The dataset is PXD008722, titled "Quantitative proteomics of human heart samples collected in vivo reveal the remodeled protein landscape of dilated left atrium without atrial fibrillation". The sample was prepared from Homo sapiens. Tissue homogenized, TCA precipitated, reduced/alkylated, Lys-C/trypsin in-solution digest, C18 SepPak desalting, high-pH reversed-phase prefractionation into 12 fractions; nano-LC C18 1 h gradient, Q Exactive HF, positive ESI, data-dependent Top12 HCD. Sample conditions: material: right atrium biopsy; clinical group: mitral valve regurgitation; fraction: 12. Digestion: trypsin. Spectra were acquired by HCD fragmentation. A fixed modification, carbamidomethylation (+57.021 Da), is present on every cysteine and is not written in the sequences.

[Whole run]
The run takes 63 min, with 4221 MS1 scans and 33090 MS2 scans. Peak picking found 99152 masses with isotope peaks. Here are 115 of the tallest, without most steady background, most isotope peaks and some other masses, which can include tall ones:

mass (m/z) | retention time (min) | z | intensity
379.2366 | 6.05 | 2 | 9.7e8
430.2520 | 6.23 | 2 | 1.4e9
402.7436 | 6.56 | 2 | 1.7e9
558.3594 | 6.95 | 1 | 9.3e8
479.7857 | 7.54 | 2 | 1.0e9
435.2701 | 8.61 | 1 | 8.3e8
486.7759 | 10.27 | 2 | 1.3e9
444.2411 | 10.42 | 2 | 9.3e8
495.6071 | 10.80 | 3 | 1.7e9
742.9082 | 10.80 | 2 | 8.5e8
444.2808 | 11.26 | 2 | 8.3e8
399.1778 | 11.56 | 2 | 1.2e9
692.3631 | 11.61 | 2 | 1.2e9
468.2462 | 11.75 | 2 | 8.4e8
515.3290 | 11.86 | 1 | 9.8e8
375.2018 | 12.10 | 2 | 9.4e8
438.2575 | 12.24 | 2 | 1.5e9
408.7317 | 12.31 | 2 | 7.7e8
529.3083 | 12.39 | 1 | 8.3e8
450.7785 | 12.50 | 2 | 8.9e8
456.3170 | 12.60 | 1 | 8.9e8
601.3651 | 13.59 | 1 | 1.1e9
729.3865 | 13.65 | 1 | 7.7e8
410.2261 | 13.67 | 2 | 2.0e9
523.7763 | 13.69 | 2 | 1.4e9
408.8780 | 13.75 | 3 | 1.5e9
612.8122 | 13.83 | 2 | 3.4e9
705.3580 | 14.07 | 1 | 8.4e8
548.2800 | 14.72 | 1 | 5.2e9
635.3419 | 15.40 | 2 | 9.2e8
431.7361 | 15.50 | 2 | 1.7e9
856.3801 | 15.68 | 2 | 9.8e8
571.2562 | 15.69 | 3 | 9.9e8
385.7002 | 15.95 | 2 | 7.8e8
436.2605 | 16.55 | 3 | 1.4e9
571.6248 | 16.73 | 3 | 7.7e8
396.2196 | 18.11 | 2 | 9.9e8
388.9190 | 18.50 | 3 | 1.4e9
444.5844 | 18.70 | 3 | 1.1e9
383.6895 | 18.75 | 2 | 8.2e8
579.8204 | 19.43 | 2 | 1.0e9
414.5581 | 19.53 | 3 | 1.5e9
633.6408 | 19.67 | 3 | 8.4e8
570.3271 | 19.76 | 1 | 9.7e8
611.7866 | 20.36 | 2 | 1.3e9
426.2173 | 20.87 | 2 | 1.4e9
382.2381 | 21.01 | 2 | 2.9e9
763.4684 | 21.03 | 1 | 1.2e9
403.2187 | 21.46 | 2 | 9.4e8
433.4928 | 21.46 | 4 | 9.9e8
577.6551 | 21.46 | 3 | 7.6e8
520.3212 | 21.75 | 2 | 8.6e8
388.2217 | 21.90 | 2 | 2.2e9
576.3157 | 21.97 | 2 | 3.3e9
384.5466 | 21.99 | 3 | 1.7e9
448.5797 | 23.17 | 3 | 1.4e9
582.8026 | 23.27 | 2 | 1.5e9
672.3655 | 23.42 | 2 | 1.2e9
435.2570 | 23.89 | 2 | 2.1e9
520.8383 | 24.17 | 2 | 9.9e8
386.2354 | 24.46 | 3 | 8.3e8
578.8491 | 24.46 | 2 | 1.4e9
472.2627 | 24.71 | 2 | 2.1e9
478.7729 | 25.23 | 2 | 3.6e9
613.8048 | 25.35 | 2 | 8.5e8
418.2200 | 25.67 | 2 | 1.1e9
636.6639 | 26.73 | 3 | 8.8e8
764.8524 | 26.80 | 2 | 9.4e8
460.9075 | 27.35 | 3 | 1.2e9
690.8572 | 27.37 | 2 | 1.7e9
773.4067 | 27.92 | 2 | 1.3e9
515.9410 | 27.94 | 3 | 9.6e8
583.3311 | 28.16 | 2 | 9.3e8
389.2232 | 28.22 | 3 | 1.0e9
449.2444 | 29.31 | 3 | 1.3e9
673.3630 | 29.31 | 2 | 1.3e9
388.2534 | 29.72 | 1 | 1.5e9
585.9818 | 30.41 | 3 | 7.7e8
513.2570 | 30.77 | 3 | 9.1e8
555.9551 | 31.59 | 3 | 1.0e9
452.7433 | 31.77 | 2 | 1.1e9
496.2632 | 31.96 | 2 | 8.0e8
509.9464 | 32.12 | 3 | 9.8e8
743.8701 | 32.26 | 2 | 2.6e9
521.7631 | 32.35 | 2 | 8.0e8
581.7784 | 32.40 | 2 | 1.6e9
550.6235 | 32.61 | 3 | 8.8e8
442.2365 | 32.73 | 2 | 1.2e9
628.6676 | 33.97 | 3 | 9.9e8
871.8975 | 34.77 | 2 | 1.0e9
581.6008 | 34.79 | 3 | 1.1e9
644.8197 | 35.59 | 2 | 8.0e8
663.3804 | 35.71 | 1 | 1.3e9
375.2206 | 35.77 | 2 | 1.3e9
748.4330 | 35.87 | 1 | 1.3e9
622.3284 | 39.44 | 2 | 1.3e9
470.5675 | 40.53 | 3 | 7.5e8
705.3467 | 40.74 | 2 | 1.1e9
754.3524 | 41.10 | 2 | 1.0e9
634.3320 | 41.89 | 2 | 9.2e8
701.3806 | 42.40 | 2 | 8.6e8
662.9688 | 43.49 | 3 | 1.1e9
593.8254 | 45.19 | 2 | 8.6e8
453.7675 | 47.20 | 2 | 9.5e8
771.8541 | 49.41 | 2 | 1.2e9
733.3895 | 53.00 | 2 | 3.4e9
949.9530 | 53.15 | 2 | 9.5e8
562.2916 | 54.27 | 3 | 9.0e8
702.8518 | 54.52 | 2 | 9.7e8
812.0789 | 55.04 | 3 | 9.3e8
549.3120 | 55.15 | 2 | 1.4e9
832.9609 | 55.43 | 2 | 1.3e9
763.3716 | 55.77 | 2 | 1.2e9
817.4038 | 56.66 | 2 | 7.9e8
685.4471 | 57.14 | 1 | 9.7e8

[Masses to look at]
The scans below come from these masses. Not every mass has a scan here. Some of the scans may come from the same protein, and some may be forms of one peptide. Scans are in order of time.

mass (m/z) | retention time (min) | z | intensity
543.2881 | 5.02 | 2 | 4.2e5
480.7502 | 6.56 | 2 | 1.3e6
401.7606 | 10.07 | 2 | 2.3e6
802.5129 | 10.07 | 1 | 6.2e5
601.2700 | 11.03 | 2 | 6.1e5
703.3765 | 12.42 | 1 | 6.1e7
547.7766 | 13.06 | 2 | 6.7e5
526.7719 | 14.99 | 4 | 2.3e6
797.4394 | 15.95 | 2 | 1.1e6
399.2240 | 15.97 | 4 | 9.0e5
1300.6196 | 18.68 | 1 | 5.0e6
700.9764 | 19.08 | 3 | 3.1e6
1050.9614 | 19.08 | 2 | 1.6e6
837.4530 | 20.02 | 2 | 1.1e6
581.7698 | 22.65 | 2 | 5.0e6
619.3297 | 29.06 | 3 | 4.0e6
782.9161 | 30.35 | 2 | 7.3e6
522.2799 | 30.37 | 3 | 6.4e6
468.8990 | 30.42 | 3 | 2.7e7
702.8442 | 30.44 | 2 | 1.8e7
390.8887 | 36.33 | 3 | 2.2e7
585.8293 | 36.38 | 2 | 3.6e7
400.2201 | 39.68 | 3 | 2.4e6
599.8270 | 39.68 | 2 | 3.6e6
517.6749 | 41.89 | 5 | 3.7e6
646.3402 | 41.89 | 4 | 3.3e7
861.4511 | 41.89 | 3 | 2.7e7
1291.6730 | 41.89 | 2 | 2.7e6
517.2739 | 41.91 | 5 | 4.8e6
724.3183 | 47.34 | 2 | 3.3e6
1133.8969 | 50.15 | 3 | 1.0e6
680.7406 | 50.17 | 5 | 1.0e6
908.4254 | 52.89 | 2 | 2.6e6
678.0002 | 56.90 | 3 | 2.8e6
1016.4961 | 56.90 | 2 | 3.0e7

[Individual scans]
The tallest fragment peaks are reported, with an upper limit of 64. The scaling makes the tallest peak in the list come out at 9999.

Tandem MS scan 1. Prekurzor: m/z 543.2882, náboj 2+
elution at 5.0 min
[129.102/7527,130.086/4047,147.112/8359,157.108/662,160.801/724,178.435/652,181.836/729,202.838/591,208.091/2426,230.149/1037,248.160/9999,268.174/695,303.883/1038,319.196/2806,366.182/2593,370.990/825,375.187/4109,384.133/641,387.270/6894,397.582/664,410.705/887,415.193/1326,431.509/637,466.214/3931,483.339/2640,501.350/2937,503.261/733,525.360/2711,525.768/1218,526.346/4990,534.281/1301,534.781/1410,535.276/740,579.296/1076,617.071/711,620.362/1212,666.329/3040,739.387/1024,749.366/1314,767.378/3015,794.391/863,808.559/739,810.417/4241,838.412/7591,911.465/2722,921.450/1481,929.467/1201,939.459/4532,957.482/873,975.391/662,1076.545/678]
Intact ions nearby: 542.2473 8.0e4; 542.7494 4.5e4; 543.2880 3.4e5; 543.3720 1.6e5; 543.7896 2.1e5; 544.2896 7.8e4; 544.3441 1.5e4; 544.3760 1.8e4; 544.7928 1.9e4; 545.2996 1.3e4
Proposed sequence: RHGDLSTATK
Estimated confidence: near certain
Protein: Actin-binding LIM protein 3 (ABLIM3, O94929)
What each peak is: y2 248.160, y1 147.112, b8 838.412, y1-18 129.102, b9 939.459, a8 810.417, b7-18^2 375.187, y1-17 130.086, b4 466.214, b6 666.329, b7 767.378, y3 319.196, y9-18 911.465, b9-18 921.450, prec-18^2 isotope 534.781, b7-18 749.366, prec-18^2 534.281, y6 620.362, y9 929.467, b5 579.296, y2-18 230.149, b8-18^2 410.705

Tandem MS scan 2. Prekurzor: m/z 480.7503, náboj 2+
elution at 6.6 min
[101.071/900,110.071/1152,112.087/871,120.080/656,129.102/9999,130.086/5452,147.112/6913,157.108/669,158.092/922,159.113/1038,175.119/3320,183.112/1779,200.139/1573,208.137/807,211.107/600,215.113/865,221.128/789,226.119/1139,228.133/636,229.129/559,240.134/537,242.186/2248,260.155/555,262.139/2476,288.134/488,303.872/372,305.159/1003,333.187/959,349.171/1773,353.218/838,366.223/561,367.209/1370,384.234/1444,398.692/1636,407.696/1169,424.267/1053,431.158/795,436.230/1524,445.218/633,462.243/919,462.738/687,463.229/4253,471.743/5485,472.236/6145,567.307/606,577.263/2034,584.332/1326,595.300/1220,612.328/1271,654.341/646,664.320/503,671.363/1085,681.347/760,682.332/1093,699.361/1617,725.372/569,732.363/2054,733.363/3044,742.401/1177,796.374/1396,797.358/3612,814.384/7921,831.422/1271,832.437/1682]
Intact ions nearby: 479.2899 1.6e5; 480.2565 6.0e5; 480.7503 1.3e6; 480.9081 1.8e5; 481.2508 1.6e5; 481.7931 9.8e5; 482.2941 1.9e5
Proposed sequence: QVRPMSDK
Estimated confidence: near certain
Protein: Kinesin-like protein KIF21A (KIF21A, Q7Z4S6)
What each peak is: y1-18 129.102, b7 814.384, y1 147.112, prec-17^2 472.236, prec-18^2 471.743, y1-17 130.086, b7-17 797.358, y6 733.363, y2 262.139, y5 577.263, y3 349.171, y7 832.437, b7-18^2 398.692, b6 699.361, a2 200.139, b3 384.234, b7-18 796.374, b3-17 367.209, a5 584.332, b5 612.328, b5-17 595.300, b7^2 407.696, b6-17 682.332, a6 671.363, a1 101.071, imm(R-17) 112.087, int(PMSD) 431.158, b6-18 681.347, b2 228.133, b2-17 211.107, b3-18 366.223

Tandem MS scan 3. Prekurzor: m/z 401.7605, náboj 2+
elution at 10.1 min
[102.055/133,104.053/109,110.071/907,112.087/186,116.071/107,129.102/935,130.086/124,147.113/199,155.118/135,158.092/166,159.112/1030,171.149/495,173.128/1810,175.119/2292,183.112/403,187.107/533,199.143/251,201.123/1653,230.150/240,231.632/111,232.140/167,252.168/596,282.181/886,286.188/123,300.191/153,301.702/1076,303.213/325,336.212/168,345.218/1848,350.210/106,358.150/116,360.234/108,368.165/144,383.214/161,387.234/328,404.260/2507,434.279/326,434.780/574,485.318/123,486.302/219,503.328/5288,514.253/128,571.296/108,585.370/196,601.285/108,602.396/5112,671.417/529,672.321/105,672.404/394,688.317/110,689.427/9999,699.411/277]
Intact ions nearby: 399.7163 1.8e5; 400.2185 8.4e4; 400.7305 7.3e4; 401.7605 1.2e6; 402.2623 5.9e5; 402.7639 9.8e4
Proposed sequence: ISVVTKR
Estimated confidence: near certain
Protein: Active breakpoint cluster region-related protein (ABR, Q12979)
What each peak is: y6 689.427, y4 503.328, y5 602.396, y3 404.260, y1 175.119, y6^2 345.218, a2 173.128, b2 201.123, y5^2 301.702, int(SV-28) 159.112, b3-18 282.181, y4^2 252.168, int(SV) 187.107, y6-18 671.417, int(VV-28) 171.149, b2-18 183.112, y6-17 672.404, y3-17 387.234, y2 303.213, int(VV) 199.143, int(TK) 230.150, y4-17 486.302, y5-17 585.370, imm(R-17) 112.087, y6-18^2 336.212, y1-17 158.092, b3 300.191, y2-17 286.188, y4-18 485.318

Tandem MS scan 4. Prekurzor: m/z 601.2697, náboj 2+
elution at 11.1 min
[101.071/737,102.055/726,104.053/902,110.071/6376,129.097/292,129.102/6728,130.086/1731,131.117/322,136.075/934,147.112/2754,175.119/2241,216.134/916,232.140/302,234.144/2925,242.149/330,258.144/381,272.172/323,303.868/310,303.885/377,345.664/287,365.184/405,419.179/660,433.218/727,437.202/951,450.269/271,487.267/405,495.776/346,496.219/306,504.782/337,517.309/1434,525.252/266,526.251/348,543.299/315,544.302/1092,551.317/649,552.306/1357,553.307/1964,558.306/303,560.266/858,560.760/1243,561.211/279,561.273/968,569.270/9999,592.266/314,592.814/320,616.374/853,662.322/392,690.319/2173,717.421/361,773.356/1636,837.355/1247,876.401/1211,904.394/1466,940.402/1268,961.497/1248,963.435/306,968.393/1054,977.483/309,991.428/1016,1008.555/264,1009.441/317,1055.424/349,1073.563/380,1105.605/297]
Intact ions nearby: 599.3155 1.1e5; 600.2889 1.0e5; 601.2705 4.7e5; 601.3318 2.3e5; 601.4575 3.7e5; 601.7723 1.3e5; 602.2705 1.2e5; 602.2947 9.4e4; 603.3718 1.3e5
Proposed sequence: RFEQEM(+15.99)MSK
Estimated confidence: near certain
Protein: STE20-like serine/threonine-protein kinase (SLK, Q9H2G2)
What each peak is: prec-64^2 569.270, y1-18 129.102, y2 234.144, y1 147.112, b5 690.319, y1-17 130.086, b6-64 773.356, b7-64 904.394, a7 940.402, b6 837.355, b7 968.393, b8-64 991.428, b4 561.273, y2-18 216.134, imm(M) 104.053, imm(Q) 101.071, b3 433.218, imm(E) 102.055, b6^2 419.179, y3 365.184, a5 662.322, b8 1055.424, prec-18^2 592.266, b5^2 345.664

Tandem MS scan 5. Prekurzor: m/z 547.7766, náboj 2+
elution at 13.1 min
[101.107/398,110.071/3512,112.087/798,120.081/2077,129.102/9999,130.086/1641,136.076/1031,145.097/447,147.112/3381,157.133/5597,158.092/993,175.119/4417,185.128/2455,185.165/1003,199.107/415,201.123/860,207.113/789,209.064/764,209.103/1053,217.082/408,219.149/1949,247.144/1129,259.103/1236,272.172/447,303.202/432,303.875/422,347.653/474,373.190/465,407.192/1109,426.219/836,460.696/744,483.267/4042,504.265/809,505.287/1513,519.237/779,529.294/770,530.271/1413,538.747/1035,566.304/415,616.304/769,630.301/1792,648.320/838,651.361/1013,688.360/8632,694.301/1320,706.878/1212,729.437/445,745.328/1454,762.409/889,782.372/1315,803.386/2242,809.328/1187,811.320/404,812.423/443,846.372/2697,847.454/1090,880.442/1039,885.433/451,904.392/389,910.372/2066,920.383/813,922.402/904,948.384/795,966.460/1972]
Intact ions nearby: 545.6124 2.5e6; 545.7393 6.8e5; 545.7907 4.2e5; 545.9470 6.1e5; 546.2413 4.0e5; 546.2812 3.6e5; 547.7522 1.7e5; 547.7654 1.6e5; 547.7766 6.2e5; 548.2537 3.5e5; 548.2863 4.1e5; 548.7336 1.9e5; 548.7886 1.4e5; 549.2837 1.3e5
Proposed sequence: KYDPELSSR
Estimated confidence: near certain
Protein: Unconventional myosin-IXa (MYO9A, B2RTY4)
What each peak is: y6 688.360, y1 175.119, y7 803.386, y8 966.460, b3 407.192, imm(Y) 136.076, y1-17 158.092, imm(R-17) 112.087, a1 101.107

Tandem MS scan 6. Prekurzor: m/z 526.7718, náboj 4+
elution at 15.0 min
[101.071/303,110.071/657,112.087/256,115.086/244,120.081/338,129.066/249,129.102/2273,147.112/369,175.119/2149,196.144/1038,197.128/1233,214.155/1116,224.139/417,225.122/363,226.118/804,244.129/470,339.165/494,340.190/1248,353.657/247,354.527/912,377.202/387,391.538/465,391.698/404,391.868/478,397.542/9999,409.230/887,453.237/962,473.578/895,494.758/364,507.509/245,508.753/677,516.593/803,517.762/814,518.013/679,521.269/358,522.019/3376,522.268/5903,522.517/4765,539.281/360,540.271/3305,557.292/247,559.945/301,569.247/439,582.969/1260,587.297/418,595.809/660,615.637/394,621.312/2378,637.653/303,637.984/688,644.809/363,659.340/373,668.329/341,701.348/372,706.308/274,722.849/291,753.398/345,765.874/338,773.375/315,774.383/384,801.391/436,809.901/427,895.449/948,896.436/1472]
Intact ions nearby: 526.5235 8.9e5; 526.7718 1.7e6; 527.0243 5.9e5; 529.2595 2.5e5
Proposed sequence: QLDKAELDERPEGGRPHR picked at isotope +1
Estimated confidence: near certain
Protein: RNA-binding protein 20 (RBM20, Q5T481)
What each peak is: y10^3 397.542, prec-17^4 522.268, prec-17^4 isotope 522.517, prec-18^4 522.019, y14^3 540.271, y16^3 621.312, y1 175.119, y15^3 582.969, y6^2 340.190, a2 214.155, y8^2 453.237, b8-18 895.449, y9^3 354.527, y12^3 473.578, y3 409.230, y13^3 516.593, y10^2 595.809, imm(H) 110.071, b3-18 339.165, int(DK) 244.129, y14-17^2 801.391, y14^2 809.901, y10-17^2 587.297, b2-18 224.139, y13^2 774.383, y12-17^2 701.348, y11-17^2 644.809, b2-17 225.122, b5-17 539.281, b6-17 668.329, y13-17^2 765.874, a1 101.071, imm(R-17) 112.087

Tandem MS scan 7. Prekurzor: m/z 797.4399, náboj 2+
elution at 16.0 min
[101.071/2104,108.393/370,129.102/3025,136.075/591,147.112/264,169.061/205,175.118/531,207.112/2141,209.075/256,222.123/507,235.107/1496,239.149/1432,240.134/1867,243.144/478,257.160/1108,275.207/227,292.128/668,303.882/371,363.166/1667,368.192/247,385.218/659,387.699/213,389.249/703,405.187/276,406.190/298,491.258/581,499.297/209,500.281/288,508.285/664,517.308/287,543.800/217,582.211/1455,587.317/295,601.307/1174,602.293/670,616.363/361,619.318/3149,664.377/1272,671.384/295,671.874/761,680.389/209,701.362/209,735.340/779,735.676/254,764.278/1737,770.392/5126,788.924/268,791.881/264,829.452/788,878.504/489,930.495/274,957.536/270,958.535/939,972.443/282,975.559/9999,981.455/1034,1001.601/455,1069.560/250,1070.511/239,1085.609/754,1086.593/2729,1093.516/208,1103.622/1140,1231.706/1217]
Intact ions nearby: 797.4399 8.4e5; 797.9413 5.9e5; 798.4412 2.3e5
Proposed sequence: AYQKQPTIFQNKK
Estimated confidence: near certain
Protein: Small ribosomal subunit protein uS17 (RPS11, P62280)
What each peak is: y8 975.559, b5 619.318, y1-18 129.102, y9-17 1086.593, a2 207.112, imm(Q) 101.071, b3 363.166, b2 235.107, y5 664.377, y10 1231.706, b5-18 601.307, y9 1103.622, int(QK) 257.160, y8-17 958.535, y11-17^2 671.874, y9-18 1085.609, y3 389.249, b5-17 602.293, int(YQ) 292.128, int(QKQ) 385.218, imm(Y) 136.075, b4 491.258, y7 878.504, int(NK) 243.144, y10^2 616.363, y11-18^2 671.384, int(PTIFQ) 587.317, y4-17 500.281, y4 517.308, b8 930.495, prec-17^2 788.924, y1 147.112, y2 275.207, y9-17^2 543.800, y4-18 499.297, y11^2 680.389, int(PTIFQN) 701.362

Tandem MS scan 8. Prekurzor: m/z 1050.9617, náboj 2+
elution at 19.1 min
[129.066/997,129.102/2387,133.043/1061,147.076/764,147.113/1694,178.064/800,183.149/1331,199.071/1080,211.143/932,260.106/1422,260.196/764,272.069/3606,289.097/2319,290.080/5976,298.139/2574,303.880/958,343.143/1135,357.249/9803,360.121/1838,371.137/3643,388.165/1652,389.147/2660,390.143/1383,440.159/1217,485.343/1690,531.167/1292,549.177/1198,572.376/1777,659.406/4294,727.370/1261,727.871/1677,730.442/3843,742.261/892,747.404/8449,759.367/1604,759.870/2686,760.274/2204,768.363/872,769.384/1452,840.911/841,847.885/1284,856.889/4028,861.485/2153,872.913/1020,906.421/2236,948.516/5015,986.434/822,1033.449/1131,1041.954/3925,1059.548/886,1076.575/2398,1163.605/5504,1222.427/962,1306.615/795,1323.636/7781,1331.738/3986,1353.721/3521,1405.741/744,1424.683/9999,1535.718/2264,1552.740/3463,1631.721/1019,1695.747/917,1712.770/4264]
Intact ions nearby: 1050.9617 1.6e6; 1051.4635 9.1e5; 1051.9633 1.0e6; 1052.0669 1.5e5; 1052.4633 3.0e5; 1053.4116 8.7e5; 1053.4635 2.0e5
Proposed sequence: ECVCQTCSQSMASSKPIK
Estimated confidence: near certain
Protein: Actin-binding LIM protein 3 (ABLIM3, O94929)
What each peak is: y13 1424.683, y3 357.249, y12 1323.636, b2 290.080, y11 1163.605, y9 948.516, y6 659.406, y15 1712.770, y15^2 856.889, prec-18^2 1041.954, y7 730.442, b3-18 371.137, b2-18 272.069, y14 1552.740, b3 389.147, y10 1076.575, y1-18 129.102, int(CQ) 289.097, y14-17 1535.718, y16^2 906.421, b6-18 760.274, y8 861.485, y5 572.376, y1 147.113, y4 485.343, int(VCQ) 388.165, int(CV) 260.106, int(CQT) 390.143, int(PI-28) 183.149, b4-18 531.167, y15-18^2 847.885, b4 549.177, imm(C(cam)) 133.043, b10-18 1222.427, int(PI) 211.143, y15-17 1695.747, y10-17 1059.548, y14-17^2 768.363, y17^2 986.434, y12-17 1306.615, y2 260.196

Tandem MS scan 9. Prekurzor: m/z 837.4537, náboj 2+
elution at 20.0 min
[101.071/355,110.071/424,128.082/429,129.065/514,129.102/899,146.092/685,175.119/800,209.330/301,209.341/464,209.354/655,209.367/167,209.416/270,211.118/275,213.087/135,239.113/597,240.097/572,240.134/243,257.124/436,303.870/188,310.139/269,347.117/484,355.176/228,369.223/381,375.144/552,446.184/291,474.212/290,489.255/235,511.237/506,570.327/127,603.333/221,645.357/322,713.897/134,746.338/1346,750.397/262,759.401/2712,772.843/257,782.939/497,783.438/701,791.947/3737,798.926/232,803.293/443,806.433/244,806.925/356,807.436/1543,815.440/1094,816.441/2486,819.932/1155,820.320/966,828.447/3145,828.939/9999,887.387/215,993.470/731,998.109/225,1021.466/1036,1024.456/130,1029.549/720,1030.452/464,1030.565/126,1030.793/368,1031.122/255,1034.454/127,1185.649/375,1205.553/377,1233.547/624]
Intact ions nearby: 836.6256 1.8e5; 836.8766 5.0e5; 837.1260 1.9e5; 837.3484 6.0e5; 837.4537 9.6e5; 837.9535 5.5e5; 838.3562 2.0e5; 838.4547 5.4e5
Proposed sequence: QFGRRPVVGQCTIR
Estimated confidence: toss-up
Protein: Dysferlin (DYSF, O75923), if the peptide is right
What each peak is: prec-17^2 828.939, prec-18^2 828.447, y1 175.119, y9 1029.549, y10 1185.649, a1 101.071, b5 645.357, b13^2 750.397, b4 489.255

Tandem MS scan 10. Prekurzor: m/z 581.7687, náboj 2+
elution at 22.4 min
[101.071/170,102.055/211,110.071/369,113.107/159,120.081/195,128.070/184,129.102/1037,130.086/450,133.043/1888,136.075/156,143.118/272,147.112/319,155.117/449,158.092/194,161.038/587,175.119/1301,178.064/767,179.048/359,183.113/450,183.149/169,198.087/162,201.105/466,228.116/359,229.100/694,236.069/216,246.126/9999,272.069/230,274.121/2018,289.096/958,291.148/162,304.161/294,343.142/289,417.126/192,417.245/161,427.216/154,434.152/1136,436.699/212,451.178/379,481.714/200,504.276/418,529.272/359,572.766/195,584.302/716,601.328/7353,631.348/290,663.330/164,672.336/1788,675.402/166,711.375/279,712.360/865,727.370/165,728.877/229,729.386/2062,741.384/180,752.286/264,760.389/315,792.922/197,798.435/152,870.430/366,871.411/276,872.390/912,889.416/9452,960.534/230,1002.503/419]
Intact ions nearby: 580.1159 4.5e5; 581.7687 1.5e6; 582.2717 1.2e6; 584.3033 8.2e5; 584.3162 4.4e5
Proposed sequence: CICQPSLER
Estimated confidence: near certain
Protein: Dysferlin (DYSF, O75923)
What each peak is: a2 246.126, y7 889.416, y5 601.328, y6 729.386, b2 274.121, a1 133.043, y1 175.119, b3 434.152, int(CQ) 289.096, y7-17 872.390, y6-17 712.360, y5-17 584.302, y8 1002.503, y4 504.276, y2 304.161, y6-18 711.375, y7-18 871.411, y7-17^2 436.699, imm(E) 102.055, prec-18^2 572.766, y1-17 158.092, imm(Q) 101.071, y3 417.245, int(PSLE) 427.216

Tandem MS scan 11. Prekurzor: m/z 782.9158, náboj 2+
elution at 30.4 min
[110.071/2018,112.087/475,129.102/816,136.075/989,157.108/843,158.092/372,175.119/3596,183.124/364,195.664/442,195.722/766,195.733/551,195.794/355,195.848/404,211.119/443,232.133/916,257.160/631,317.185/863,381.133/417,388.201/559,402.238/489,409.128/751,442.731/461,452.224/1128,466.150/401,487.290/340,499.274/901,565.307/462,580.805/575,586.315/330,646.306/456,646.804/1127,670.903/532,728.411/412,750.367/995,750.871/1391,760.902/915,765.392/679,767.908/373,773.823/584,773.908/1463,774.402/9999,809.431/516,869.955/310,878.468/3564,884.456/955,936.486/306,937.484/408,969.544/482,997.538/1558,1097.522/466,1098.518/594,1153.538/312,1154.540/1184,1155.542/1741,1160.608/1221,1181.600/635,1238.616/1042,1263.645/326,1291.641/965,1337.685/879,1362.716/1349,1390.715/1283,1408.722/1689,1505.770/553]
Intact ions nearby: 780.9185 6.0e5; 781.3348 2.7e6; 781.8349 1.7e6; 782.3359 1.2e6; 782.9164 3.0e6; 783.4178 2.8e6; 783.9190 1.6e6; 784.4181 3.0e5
Proposed sequence: RAVGPSSTQLYMVR
Estimated confidence: near certain
Protein: Cytoplasmic FMR1-interacting protein 1 (CYFIP1, Q7L576)
What each peak is: prec-17^2 774.402, y1 175.119, y13 1408.722, b10 997.538, prec-18^2 773.908, a13 1362.716, b13 1390.715, b11 1160.608, y11 1238.616, imm(Y) 136.075, b12 1291.641, b9 884.456, b10^2 499.274, y12 1337.685, y1-18 157.108, y10 1181.600, y2-17 257.160, b11^2 580.805, y3-17 388.201, y6 809.431, a10 969.544, imm(R-17) 112.087, b9^2 442.731, b2-17 211.119, y1-17 158.092, a12 1263.645

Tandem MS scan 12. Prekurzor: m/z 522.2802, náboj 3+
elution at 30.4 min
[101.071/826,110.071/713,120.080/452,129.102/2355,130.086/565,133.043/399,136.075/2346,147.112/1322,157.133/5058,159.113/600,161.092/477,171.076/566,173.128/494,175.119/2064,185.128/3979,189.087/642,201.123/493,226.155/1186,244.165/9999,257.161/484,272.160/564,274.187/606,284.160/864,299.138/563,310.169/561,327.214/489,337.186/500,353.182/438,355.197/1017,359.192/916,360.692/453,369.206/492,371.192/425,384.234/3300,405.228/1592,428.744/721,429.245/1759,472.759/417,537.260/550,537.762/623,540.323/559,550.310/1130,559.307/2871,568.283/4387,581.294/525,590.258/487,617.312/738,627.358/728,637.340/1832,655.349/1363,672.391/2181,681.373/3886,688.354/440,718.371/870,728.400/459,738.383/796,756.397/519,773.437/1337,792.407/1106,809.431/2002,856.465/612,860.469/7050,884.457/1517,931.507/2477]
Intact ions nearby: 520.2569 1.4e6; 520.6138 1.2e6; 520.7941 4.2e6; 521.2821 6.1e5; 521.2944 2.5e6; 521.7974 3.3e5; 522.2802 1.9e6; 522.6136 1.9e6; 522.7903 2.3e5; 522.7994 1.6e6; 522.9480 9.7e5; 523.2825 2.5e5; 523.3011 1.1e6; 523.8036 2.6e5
The same neutral mass as scan 11, at another charge and at about the same time. Shared peaks include that scan's b9, y1 and y6.
Proposed sequence: RAVGPSSTQLYMVR
Estimated confidence: near certain
Protein: Cytoplasmic FMR1-interacting protein 1 (CYFIP1, Q7L576)
What each peak is: y5 681.373, b4 384.234, imm(Y) 136.075, y1 175.119, y6 809.431, b7-18 637.340, y3 405.228, b9 884.457, b7 655.349, b6-18 550.310, y6-17 792.407, imm(Q) 101.071, b8-18 738.383, a7 627.358, a9 856.465, y2 274.187, b8 756.397, b3 327.214, y2-17 257.161, a8 728.400

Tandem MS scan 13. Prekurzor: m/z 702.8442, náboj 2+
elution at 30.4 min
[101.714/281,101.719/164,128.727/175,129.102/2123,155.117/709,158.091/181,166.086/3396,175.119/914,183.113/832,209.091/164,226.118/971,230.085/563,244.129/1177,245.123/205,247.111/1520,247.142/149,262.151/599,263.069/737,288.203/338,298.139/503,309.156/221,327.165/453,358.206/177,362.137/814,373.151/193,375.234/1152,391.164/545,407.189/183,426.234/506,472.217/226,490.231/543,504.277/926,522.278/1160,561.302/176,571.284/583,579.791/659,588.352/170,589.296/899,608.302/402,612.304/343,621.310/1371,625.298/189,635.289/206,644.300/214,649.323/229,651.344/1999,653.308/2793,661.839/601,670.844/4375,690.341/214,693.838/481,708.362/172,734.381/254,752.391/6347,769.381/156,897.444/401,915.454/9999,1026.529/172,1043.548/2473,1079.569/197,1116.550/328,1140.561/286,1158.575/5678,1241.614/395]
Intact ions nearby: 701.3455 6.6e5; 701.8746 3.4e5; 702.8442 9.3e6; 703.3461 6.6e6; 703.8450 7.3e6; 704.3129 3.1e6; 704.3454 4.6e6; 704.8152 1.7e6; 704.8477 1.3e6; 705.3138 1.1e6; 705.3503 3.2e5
Proposed sequence: VM(+15.99)DKYTFELSR
Estimated confidence: near certain
Protein: Vitamin D-binding protein (GC, P02774)
What each peak is: y7 915.454, y6 752.391, y9 1158.575, prec-64^2 670.844, y8 1043.548, y5 651.344, b2 247.111, int(DK) 244.129, y8^2 522.278, y3 375.234, y4 504.277, y1 175.119, b5-64 589.296, b2-64 183.113, b3 362.137, int(M(+15.99)D) 263.069, y9^2 579.791, y2 262.151, int(M(+15.99)DK) 391.164, b4 490.231, b4-64 426.234, b3-64 298.139, prec-18^2 693.838, y7-18 897.444, y10-64 1241.614, y9-18 1140.561, y6-18 734.381, b4-18 472.217, y10-18^2 644.300, b6-64 690.341, b5-18 635.289, y2-17 245.123, int(DKY) 407.189, y1-17 158.091, y3-17 358.206, y8-17 1026.529

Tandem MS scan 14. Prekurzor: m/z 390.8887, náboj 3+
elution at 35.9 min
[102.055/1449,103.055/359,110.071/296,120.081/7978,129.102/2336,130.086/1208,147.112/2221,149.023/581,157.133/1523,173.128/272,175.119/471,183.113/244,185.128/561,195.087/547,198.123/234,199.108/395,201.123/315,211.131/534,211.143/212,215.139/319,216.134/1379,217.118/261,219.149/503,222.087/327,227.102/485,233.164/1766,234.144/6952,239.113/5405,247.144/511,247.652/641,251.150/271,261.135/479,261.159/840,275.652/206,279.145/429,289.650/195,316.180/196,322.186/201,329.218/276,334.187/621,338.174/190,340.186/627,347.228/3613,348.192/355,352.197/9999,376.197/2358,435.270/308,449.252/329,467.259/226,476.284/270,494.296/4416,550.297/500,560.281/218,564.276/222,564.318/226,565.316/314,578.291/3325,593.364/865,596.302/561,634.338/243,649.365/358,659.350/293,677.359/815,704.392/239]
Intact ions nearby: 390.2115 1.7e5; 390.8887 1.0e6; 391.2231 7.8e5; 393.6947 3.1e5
Proposed sequence: THLPEVFLSK
Estimated confidence: near certain
Protein: Vitamin D-binding protein (GC, P02774)
What each peak is: b3 352.197, imm(F) 120.081, y2 234.144, b2 239.113, y4 494.296, y3 347.228, b5 578.291, y1-18 129.102, y1 147.112, int(FL-28) 233.164, imm(E) 102.055, y2-18 216.134, y1-17 130.086, y5 593.364, int(FL) 261.159, b6 677.359, y4^2 247.652, int(LPE) 340.186, b3-18 334.187, int(VF) 247.144, int(VF-28) 219.149, a5 550.297, int(PE) 227.102, int(PE-28) 199.108, a6 649.365, int(FLS) 348.192, b4 449.252, int(LS) 201.123, imm(H) 110.071, b6-18 659.350, y3-18 329.218, int(LS-28) 173.128, int(HL) 251.150, y4-18 476.284, y2-17 217.118, int(LS-18) 183.113, y6-18 704.392, b5-18 560.281, int(LP) 211.143, b5^2 289.650

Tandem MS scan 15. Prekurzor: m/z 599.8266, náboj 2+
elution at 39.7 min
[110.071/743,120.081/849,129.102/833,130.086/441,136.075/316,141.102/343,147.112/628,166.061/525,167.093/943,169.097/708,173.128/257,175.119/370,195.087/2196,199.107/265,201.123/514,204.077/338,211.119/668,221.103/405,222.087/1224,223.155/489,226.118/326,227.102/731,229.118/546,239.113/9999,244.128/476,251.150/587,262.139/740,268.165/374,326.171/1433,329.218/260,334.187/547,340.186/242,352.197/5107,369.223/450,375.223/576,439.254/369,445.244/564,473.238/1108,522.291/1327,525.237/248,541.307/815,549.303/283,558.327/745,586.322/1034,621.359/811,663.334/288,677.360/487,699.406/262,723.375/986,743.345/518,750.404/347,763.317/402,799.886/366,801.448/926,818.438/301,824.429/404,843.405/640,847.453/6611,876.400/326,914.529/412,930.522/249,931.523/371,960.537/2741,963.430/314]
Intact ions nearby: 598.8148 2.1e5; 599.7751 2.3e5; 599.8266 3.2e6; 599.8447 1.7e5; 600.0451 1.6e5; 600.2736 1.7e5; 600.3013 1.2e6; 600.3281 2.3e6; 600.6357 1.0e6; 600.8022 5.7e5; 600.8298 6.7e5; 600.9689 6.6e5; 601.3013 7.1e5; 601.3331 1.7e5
Compared with scan 14, this peptide measures about 27.99 Da heavier. Shared peaks include scan 14's b2, b3, b6 and y1. Shifted by that mass: scan 14's y2 to 262.139, y3 to 375.223, y4 to 522.291, y5 to 621.359.
Proposed sequence: THLPEVFLS(+27.99)K
Estimated confidence: very likely
Protein: Vitamin D-binding protein (GC, P02774)
What each peak is: b2 239.113, y7 847.453, b3 352.197, y8 960.537, int(PEV) 326.171, y4 522.291, int(PEVF) 473.238, int(PEVFL) 586.322, imm(F) 120.081, y1-18 129.102, y5 621.359, imm(H) 110.071, y2 262.139, int(PE) 227.102, a2 211.119, y1 147.112, int(HL) 251.150, y3 375.223, b3-18 334.187, int(EV) 229.118, int(EV-28) 201.123, int(HL-28) 223.155, b6 677.360, y2-18 244.128, y1-17 130.086, b2-18 221.103, b7 824.429, int(LPEV) 439.254, y6 750.404, y9^2 549.303, int(PE-28) 199.107, int(LPE) 340.186

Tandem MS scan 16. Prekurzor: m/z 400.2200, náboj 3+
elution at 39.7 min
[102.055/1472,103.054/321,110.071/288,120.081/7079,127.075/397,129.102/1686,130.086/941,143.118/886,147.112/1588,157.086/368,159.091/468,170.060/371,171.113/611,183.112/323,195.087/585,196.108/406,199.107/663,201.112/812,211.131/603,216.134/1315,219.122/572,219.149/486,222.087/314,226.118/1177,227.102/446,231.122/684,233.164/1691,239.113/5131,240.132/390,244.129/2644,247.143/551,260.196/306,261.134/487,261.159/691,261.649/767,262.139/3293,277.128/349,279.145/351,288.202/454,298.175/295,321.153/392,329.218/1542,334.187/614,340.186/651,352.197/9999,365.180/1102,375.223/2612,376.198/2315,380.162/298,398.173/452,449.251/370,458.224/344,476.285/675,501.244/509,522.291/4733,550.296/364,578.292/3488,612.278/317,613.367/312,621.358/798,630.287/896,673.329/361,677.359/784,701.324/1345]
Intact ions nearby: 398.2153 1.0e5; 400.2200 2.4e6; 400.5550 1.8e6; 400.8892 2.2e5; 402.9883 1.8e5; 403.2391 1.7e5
Same neutral mass as scan 15, in a different charge state and at about the same time. Recurring here: scan 15's b2, b3, b6, y1, y2, y3, y4 and y5.
Proposed sequence: THLPEVFLS(+27.99)K
Estimated confidence: very likely
Protein: Vitamin D-binding protein (GC, P02774)
What each peak is: b3 352.197, imm(F) 120.081, b2 239.113, y4 522.291, b5 578.292, y2 262.139, y2-18 244.129, y3 375.223, int(FL-28) 233.164, y1-18 129.102, y1 147.112, imm(E) 102.055, y1-17 130.086, y5 621.358, b6 677.359, y4^2 261.649, int(FL) 261.159, int(PE-28) 199.107, int(LPE) 340.186, b3-18 334.187, int(VF) 247.143, int(VF-28) 219.149, int(PE) 227.102, b4 449.251, a5 550.296, imm(H) 110.071

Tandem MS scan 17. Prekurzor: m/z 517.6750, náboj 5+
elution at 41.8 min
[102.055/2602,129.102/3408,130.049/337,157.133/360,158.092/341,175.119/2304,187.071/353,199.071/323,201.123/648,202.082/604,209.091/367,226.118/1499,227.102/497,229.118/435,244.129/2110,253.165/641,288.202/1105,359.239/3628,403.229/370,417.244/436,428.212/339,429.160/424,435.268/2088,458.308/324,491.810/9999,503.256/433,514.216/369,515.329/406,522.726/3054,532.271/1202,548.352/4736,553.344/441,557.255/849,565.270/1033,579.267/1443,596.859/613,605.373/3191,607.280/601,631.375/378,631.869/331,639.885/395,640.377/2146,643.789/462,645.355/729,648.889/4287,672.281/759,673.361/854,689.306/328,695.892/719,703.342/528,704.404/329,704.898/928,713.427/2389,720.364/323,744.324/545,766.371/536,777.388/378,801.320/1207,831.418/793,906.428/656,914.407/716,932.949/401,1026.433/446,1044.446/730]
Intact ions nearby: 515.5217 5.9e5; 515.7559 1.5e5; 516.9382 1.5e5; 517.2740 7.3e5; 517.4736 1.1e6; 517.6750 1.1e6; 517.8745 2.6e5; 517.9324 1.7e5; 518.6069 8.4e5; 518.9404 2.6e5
Proposed sequence: KDPSEDKEDIESNLLRPTGVALR picked at isotope +2
Estimated confidence: near certain
Protein: Dysferlin (DYSF, O75923)
What each peak is: y9^2 491.810, y10^2 548.352, y12^2 648.889, y3 359.239, y11^2 605.373, b9^2 522.726, imm(E) 102.055, y7 713.427, y1 175.119, y12-17^2 640.377, b2 244.129, y8^2 435.268, b2-18 226.118, b10^2 579.267, y2 288.202, y13-17^2 704.898, b5 557.255, b6 672.281, b9 1044.446, int(DI-28) 201.123, y11-17^2 596.859, int(SN) 202.082, b13^2 744.324, b2-17 227.102, b11^2 643.789, b9-18 1026.433, int(DI) 229.118, int(DPSE) 429.160, y5 515.329, y12-18^2 639.885, b9-17^2 514.216, y1-17 158.092, b4 428.212, y13-18^2 704.404, y4 458.308

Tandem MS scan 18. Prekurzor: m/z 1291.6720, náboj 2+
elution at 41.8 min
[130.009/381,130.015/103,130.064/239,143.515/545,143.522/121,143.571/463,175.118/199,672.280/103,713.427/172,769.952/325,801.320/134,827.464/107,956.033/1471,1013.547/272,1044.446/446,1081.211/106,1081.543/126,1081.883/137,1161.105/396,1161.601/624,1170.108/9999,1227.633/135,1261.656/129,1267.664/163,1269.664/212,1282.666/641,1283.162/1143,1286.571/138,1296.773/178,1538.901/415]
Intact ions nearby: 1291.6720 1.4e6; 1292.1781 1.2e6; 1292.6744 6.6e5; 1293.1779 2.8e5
Proposed sequence: KDPSEDKEDIESNLLRPTGVALR
Estimated confidence: very likely
Protein: Dysferlin (DYSF, O75923)
What each peak is: y21^2 1170.108, y17^2 956.033, prec-17^2 1283.162, prec-18^2 1282.666, y21-17^2 1161.601, b9 1044.446, y14 1538.901, y21-18^2 1161.105, y14^2 769.952, y18^2 1013.547, y1 175.118, y12 1296.773, y7 713.427, b11 1286.571, y22^2 1227.633, y15^2 827.464, b6 672.280

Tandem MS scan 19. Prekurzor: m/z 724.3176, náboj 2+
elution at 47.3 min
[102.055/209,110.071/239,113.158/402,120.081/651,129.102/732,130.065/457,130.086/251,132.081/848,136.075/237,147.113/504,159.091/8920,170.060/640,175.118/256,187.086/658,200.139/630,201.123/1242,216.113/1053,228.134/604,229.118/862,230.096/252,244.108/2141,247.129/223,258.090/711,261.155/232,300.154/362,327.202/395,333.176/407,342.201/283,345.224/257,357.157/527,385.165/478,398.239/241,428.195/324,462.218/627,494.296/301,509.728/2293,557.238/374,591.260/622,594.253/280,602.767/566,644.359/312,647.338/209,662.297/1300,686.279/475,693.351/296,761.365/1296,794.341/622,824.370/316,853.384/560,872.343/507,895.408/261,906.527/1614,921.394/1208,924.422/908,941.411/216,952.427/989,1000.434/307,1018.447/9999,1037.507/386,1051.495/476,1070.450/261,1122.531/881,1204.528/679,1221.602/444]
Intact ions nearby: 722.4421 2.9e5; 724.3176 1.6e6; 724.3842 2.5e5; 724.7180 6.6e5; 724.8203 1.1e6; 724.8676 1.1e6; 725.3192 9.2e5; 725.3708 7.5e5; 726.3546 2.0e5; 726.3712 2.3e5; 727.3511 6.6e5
Proposed sequence: GWWPCVAEEGEK
Estimated confidence: near certain
Protein: Dysferlin (DYSF, O75923)
What each peak is: y9 1018.447, imm(W) 159.091, y9^2 509.728, b2 244.108, y6 662.297, y7 761.365, y8 921.394, a2 216.113, y1-18 129.102, int(PC) 258.090, y10 1204.528, y4 462.218, y5 591.260, y10^2 602.767, int(PCV) 357.157, y1 147.113, int(PCVAEE) 686.279, y3 333.176, int(PCVAE) 557.238, int(VAE) 300.154, int(PCVA) 428.195, y9-18 1000.434, y10-17^2 594.253, int(PC-28) 230.096, y1-17 130.086, imm(E) 102.055
Probable second peptide in the scan: NIVAVGAGFCDGLR (2+, m/z 724.87): y1 175.118, b2 228.134, b3 327.202, y3 345.224, b4 398.239, y7 824.370, y8 895.408, y9 952.427, y10 1051.495, y11 1122.531, y12 1221.602

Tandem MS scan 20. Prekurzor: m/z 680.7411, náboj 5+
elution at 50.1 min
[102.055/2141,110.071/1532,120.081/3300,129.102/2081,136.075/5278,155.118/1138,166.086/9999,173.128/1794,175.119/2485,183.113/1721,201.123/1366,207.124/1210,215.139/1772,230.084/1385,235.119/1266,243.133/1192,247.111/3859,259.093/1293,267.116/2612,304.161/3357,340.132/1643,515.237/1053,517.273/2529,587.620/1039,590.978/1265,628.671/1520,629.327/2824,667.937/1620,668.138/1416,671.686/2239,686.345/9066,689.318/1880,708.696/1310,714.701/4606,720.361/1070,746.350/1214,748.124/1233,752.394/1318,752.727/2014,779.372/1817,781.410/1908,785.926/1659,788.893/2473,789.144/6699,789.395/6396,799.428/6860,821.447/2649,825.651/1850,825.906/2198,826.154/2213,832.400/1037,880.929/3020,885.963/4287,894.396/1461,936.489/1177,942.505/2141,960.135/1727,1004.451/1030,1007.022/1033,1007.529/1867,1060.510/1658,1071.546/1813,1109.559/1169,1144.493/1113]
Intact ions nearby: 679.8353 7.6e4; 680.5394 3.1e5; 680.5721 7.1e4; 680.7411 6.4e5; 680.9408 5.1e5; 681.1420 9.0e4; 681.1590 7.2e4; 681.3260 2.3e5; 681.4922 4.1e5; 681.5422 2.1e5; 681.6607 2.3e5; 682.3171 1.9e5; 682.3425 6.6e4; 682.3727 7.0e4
Proposed sequence: VM(+15.99)FQDKEYSIEEIEAGRIPNPHLGPVEER picked at isotope +1
Estimated confidence: near certain
Protein: Dysferlin (DYSF, O75923)
What each peak is: y6 686.345, y7 799.428, imm(Y) 136.075, y19^3 714.701, y16^2 885.963, b2 247.111, y2 304.161, imm(F) 120.081, y5 629.327, y15^2 821.447, y9^2 517.273, y1 175.119, y18^3 671.686, imm(E) 102.055, y17^2 942.505, y20^3 isotope 752.727, y21^3 781.410, y18^2 isotope 1007.529, y19^2 1071.546, int(SI-28) 173.128, int(IE-28) 215.139, b2-64 183.113, y14^2 785.926, imm(H) 110.071, y17^3 628.671, b7 894.396, int(SI) 201.123, y20^3 752.394, int(EE) 259.093, int(PH) 235.119, y16^3 590.978, int(PH-28) 207.124, int(IE) 243.133, y8 936.489, b9 1144.493, y18^2 1007.022

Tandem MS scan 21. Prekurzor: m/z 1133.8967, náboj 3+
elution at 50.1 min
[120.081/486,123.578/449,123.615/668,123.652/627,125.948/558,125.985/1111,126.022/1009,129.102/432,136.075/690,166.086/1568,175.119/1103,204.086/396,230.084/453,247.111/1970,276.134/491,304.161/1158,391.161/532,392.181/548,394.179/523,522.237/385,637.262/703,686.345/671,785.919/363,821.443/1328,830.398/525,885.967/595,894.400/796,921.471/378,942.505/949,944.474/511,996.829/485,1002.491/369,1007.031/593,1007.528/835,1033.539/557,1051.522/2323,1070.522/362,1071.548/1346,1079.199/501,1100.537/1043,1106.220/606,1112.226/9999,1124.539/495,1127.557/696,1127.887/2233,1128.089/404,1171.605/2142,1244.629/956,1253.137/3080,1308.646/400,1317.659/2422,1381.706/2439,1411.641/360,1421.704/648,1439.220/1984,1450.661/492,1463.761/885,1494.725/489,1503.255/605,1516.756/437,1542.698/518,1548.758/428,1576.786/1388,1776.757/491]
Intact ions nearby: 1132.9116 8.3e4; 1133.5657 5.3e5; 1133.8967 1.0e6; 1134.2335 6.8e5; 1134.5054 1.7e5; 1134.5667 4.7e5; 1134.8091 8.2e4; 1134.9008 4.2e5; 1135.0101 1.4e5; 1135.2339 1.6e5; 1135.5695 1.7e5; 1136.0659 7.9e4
Proposed sequence: VM(+15.99)FQDKEYSIEEIEAGRIPNPHLGPVEER picked at isotope +1
Estimated confidence: near certain
Protein: Dysferlin (DYSF, O75923)
What each peak is: prec-64^3 1112.226, y22^2 1253.137, y24^2 1381.706, y23^2 1317.659, y27^3 1051.522, prec-17^3 1127.887, y21^2 1171.605, y25^2 1439.220, b2 247.111, y27^2 1576.786, y19^2 1071.548, y15^2 821.443, y2 304.161, y1 175.119, y28^3 1100.537, y11 1244.629, y17^2 942.505, y18^2 isotope 1007.528, b7 894.400, b5 637.262, prec-18^3 1127.557, imm(Y) 136.075, y6 686.345, y26^2 1503.255, y16^2 885.967, y18^2 1007.031, y9 1033.539, int(FQD) 391.161, b7-64 830.398, b3 394.179, int(FQ) 276.134, y26-17^2 1494.725, imm(F) 120.081, y20^2 1128.089, y23-18^2 1308.646, b4 522.237, y14^2 785.919

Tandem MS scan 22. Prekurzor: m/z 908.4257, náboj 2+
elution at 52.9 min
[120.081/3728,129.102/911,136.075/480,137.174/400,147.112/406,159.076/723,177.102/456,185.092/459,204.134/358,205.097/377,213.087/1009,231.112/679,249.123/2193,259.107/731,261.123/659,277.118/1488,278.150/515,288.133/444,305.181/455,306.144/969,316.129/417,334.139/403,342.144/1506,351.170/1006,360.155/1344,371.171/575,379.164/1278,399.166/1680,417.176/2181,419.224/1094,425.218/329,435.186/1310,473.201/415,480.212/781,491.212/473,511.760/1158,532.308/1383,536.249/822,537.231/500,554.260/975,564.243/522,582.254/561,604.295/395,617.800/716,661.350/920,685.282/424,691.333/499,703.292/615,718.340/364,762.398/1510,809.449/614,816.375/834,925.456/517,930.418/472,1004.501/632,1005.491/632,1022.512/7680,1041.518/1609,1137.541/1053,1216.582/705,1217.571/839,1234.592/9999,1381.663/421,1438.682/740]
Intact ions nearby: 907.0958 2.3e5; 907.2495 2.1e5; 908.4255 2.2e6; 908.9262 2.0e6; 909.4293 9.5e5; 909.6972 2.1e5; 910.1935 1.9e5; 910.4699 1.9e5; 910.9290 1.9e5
Proposed sequence: EFTGFPDPYTELNTGK
Estimated confidence: near certain
Protein: Dysferlin (DYSF, O75923)
What each peak is: y11 1234.592, y9 1022.512, imm(F) 120.081, a2 249.123, b4-18 417.176, y7 762.398, b2 277.118, y5 532.308, b3-18 360.155, b4 435.186, y9^2 511.760, y4 419.224, y10 1137.541, int(PD) 213.087, a5 554.260, int(FTG) 306.144, y6 661.350, y1-18 129.102, y11-17 1217.571, y13 1438.682, b2-18 259.107, int(TG) 159.076, y11^2 617.800, y11-18 1216.582, int(PY) 261.123, y9-18 1004.501, y9-17 1005.491, int(PDPYTE) 703.292, b5 582.254, b5-18 564.243, y8 925.456, y12^2 691.333, imm(Y) 136.075, int(PYTE) 491.212, int(PD-28) 185.092, int(GF-28) 177.102, y3 305.181, int(FTG-18) 288.133, y12 1381.663, int(PDPY) 473.201, y1 147.112, int(PYTEL) 604.295, int(GF) 205.097, int(PYTELN) 718.340, y2 204.134

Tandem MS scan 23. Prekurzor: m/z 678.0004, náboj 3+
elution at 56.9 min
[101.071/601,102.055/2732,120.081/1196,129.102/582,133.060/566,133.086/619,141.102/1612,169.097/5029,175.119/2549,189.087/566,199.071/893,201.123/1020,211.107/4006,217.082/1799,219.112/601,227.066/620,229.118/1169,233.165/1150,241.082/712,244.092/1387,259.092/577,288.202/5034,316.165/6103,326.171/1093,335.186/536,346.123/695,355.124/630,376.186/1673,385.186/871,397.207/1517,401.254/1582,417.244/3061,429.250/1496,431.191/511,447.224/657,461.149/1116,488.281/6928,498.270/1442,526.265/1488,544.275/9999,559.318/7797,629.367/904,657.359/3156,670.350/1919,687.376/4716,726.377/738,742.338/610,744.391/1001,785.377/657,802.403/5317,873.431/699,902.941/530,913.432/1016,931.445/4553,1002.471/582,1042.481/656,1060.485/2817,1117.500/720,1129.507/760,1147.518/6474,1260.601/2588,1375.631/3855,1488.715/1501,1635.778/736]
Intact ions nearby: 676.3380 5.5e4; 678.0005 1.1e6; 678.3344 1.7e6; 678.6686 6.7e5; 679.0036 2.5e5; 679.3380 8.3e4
Proposed sequence: (+42.01)-SVPAFIDISEEDQAAELR
Estimated confidence: near certain
Protein: Eukaryotic translation initiation factor 3 subunit M (EIF3M, Q7L2H7)
What each peak is: b5 544.275, y5 559.318, y4 488.281, y10 1147.518, int(PAF) 316.165, y7 802.403, y2 288.202, int(PA) 169.097, y6 687.376, y8 931.445, b2-18 211.107, y12 1375.631, b6 657.359, y3 417.244, y9 1060.485, a1 102.055, y11 1260.601, y1 175.119, y6-17 670.350, int(SE) 217.082, int(FID) 376.186, int(PA-28) 141.102, b4 397.207, y13 1488.715, int(PAFI) 429.250, b5-18 526.265, int(DQ) 244.092, imm(F) 120.081, b2 229.118, int(SEED) 461.149, b3 326.171, a2 201.123, y8-18 913.432, a6 629.367, int(SE-18) 199.071, y10-18 1129.507, y14 1635.778, int(EE-18) 241.082, int(SEE) 346.123, y7-17 785.377, int(AFID) 447.224, y9-18 1042.481, int(AF) 219.112, imm(Q) 101.071, int(EE) 259.092, int(SE-28) 189.087, y6-18^2 335.186

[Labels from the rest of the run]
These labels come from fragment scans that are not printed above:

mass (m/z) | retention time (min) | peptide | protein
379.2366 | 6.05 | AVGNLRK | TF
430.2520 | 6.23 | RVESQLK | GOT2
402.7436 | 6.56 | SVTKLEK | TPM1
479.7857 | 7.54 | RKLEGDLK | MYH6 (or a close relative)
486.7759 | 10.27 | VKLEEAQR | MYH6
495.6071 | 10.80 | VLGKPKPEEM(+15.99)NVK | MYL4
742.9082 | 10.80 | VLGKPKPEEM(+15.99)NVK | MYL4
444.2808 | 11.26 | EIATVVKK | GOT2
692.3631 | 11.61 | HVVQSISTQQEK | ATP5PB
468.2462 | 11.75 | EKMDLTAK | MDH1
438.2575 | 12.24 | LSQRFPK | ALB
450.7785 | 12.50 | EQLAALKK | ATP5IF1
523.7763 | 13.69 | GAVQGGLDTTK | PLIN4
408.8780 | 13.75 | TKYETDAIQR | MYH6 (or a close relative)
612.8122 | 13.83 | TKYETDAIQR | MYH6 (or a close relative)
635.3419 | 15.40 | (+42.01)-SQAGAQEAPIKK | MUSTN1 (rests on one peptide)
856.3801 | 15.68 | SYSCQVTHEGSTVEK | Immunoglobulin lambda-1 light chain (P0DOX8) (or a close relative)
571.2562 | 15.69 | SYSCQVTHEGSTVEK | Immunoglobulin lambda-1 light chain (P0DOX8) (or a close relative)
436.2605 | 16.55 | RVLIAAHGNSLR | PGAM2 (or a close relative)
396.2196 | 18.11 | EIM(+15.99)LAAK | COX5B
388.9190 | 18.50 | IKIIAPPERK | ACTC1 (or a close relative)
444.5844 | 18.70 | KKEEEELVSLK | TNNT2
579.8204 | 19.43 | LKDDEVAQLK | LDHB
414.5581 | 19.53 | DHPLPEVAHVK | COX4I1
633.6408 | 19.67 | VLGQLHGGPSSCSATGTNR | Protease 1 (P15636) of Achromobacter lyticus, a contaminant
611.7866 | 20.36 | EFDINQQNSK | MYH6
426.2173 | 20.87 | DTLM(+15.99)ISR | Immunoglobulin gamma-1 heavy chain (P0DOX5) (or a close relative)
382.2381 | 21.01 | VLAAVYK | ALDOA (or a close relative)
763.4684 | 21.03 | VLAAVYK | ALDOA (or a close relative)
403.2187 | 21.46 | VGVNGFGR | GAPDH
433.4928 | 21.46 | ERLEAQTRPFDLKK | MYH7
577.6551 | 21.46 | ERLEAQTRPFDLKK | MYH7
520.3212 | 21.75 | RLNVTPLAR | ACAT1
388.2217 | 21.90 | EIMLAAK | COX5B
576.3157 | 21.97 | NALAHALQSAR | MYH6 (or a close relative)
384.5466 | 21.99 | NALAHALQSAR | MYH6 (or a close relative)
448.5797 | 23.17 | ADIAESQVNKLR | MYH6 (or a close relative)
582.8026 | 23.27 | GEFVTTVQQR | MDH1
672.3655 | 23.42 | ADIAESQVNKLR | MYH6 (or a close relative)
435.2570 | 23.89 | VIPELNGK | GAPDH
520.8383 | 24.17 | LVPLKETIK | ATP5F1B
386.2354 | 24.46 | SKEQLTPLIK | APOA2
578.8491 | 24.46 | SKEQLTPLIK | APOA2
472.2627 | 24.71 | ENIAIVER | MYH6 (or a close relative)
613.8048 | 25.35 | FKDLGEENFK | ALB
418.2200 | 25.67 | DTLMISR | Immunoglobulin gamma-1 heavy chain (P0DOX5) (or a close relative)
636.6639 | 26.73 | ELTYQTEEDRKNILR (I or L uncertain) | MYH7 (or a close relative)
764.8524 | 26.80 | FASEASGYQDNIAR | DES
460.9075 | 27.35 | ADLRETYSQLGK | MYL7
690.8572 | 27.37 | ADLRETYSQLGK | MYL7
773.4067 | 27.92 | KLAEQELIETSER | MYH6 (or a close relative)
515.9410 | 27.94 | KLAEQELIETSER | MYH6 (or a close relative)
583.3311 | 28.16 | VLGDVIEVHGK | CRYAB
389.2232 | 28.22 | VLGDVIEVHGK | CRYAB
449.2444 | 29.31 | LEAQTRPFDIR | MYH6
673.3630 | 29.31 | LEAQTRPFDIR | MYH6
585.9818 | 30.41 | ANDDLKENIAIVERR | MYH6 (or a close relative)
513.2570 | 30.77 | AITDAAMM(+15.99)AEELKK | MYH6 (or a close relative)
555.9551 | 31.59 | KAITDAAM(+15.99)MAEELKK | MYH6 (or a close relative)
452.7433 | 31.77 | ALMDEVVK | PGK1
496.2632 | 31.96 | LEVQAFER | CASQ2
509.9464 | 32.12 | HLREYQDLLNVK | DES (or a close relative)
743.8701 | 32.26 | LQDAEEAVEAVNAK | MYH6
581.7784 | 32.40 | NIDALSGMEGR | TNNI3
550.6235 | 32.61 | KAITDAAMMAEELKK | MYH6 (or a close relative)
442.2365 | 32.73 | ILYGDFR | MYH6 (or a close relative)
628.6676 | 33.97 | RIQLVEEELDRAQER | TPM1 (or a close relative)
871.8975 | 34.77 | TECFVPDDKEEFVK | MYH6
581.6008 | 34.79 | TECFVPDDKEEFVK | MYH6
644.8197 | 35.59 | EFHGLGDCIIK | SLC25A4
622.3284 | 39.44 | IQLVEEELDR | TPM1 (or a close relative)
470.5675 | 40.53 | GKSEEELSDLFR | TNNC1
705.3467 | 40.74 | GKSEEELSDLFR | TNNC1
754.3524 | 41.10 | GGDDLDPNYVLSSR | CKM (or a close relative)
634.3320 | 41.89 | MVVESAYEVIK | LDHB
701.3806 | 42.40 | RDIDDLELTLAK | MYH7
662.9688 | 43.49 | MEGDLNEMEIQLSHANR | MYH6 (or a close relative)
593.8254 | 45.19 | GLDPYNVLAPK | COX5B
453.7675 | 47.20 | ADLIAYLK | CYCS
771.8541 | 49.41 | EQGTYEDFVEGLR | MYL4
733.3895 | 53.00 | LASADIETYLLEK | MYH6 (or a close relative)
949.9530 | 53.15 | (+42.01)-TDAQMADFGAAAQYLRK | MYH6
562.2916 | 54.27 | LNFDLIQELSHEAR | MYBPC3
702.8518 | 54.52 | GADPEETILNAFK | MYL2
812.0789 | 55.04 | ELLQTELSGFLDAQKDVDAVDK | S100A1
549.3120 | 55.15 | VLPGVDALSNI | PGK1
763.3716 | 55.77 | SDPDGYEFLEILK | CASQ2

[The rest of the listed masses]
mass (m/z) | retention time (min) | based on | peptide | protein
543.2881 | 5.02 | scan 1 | RHGDLSTATK | ABLIM3
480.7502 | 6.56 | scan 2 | QVRPMSDK | KIF21A
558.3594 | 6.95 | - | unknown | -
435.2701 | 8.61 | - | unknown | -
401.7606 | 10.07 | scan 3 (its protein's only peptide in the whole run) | ISVVTKR | ABR (rests on one peptide)
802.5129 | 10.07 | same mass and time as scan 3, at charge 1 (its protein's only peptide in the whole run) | ISVVTKR | ABR (rests on one peptide)
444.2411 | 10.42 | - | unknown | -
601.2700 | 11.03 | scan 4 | RFEQEM(+15.99)MSK | SLK
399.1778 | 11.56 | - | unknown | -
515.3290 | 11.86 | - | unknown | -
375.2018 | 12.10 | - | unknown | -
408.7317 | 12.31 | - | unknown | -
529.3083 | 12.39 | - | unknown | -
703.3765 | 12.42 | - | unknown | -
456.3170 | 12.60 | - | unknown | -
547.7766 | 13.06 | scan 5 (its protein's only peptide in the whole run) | KYDPELSSR | MYO9A (rests on one peptide)
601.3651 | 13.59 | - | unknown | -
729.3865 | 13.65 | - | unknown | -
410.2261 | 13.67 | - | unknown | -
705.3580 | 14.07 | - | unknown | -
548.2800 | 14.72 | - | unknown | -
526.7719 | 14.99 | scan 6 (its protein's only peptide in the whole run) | QLDKAELDERPEGGRPHR picked at isotope +1 | RBM20 (rests on one peptide)
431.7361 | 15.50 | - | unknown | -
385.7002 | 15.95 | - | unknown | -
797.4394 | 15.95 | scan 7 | AYQKQPTIFQNKK | RPS11
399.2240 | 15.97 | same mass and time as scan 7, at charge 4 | AYQKQPTIFQNKK | RPS11
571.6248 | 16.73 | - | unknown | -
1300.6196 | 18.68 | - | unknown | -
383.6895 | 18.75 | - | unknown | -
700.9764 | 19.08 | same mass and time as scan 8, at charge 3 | ECVCQTCSQSMASSKPIK | ABLIM3
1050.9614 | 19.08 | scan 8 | ECVCQTCSQSMASSKPIK | ABLIM3
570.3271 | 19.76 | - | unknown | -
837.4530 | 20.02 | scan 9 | QFGRRPVVGQCTIR (uncertain) | DYSF, if the peptide is right
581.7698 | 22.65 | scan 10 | CICQPSLER | DYSF
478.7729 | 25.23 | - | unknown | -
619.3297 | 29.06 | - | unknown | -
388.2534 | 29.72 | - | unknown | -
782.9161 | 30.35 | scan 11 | RAVGPSSTQLYMVR | CYFIP1
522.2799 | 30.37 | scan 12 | RAVGPSSTQLYMVR | CYFIP1
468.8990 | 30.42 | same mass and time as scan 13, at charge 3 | VM(+15.99)DKYTFELSR | GC
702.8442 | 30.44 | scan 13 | VM(+15.99)DKYTFELSR | GC
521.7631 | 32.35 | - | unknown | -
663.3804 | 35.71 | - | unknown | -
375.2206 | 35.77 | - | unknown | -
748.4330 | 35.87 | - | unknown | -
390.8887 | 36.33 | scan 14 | THLPEVFLSK | GC
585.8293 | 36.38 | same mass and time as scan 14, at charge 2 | THLPEVFLSK | GC
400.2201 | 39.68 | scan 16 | THLPEVFLS(+27.99)K | GC
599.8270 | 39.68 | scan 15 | THLPEVFLS(+27.99)K | GC
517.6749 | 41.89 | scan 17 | KDPSEDKEDIESNLLRPTGVALR picked at isotope +2 | DYSF
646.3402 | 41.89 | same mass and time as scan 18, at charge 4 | KDPSEDKEDIESNLLRPTGVALR | DYSF
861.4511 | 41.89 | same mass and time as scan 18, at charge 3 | KDPSEDKEDIESNLLRPTGVALR | DYSF
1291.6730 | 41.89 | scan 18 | KDPSEDKEDIESNLLRPTGVALR | DYSF
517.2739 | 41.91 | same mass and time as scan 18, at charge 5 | KDPSEDKEDIESNLLRPTGVALR | DYSF
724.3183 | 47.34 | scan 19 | GWWPCVAEEGEK | DYSF
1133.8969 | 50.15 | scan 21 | VM(+15.99)FQDKEYSIEEIEAGRIPNPHLGPVEER picked at isotope +1 | DYSF
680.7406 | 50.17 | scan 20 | VM(+15.99)FQDKEYSIEEIEAGRIPNPHLGPVEER picked at isotope +1 | DYSF
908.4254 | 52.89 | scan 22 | EFTGFPDPYTELNTGK | DYSF
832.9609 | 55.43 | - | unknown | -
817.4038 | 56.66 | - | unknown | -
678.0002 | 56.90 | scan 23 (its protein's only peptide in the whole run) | (+42.01)-SVPAFIDISEEDQAAELR | EIF3M (rests on one peptide)
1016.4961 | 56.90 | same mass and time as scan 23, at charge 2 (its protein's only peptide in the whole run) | (+42.01)-SVPAFIDISEEDQAAELR | EIF3M (rests on one peptide)
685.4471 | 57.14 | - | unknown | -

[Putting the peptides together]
- Scans 1 and 8: 2 peptides of Actin-binding LIM protein 3 (ABLIM3, O94929). These scans cover residues 127-144 and 449-458 of its 683 residues.
- Scans 10, 17, 18, 19, 20, 21 and 22: 5 peptides of Dysferlin (DYSF, O75923). These scans cover residues 355-377, 531-546, 1243-1251, 1721-1749 and 1967-1978 of its 2080 residues. Scan 9 may belong here too.
- Scans 13, 14, 15 and 16: 2 peptides of Vitamin D-binding protein (GC, P02774). These scans cover residues 342-352 and 354-363 of its 474 residues.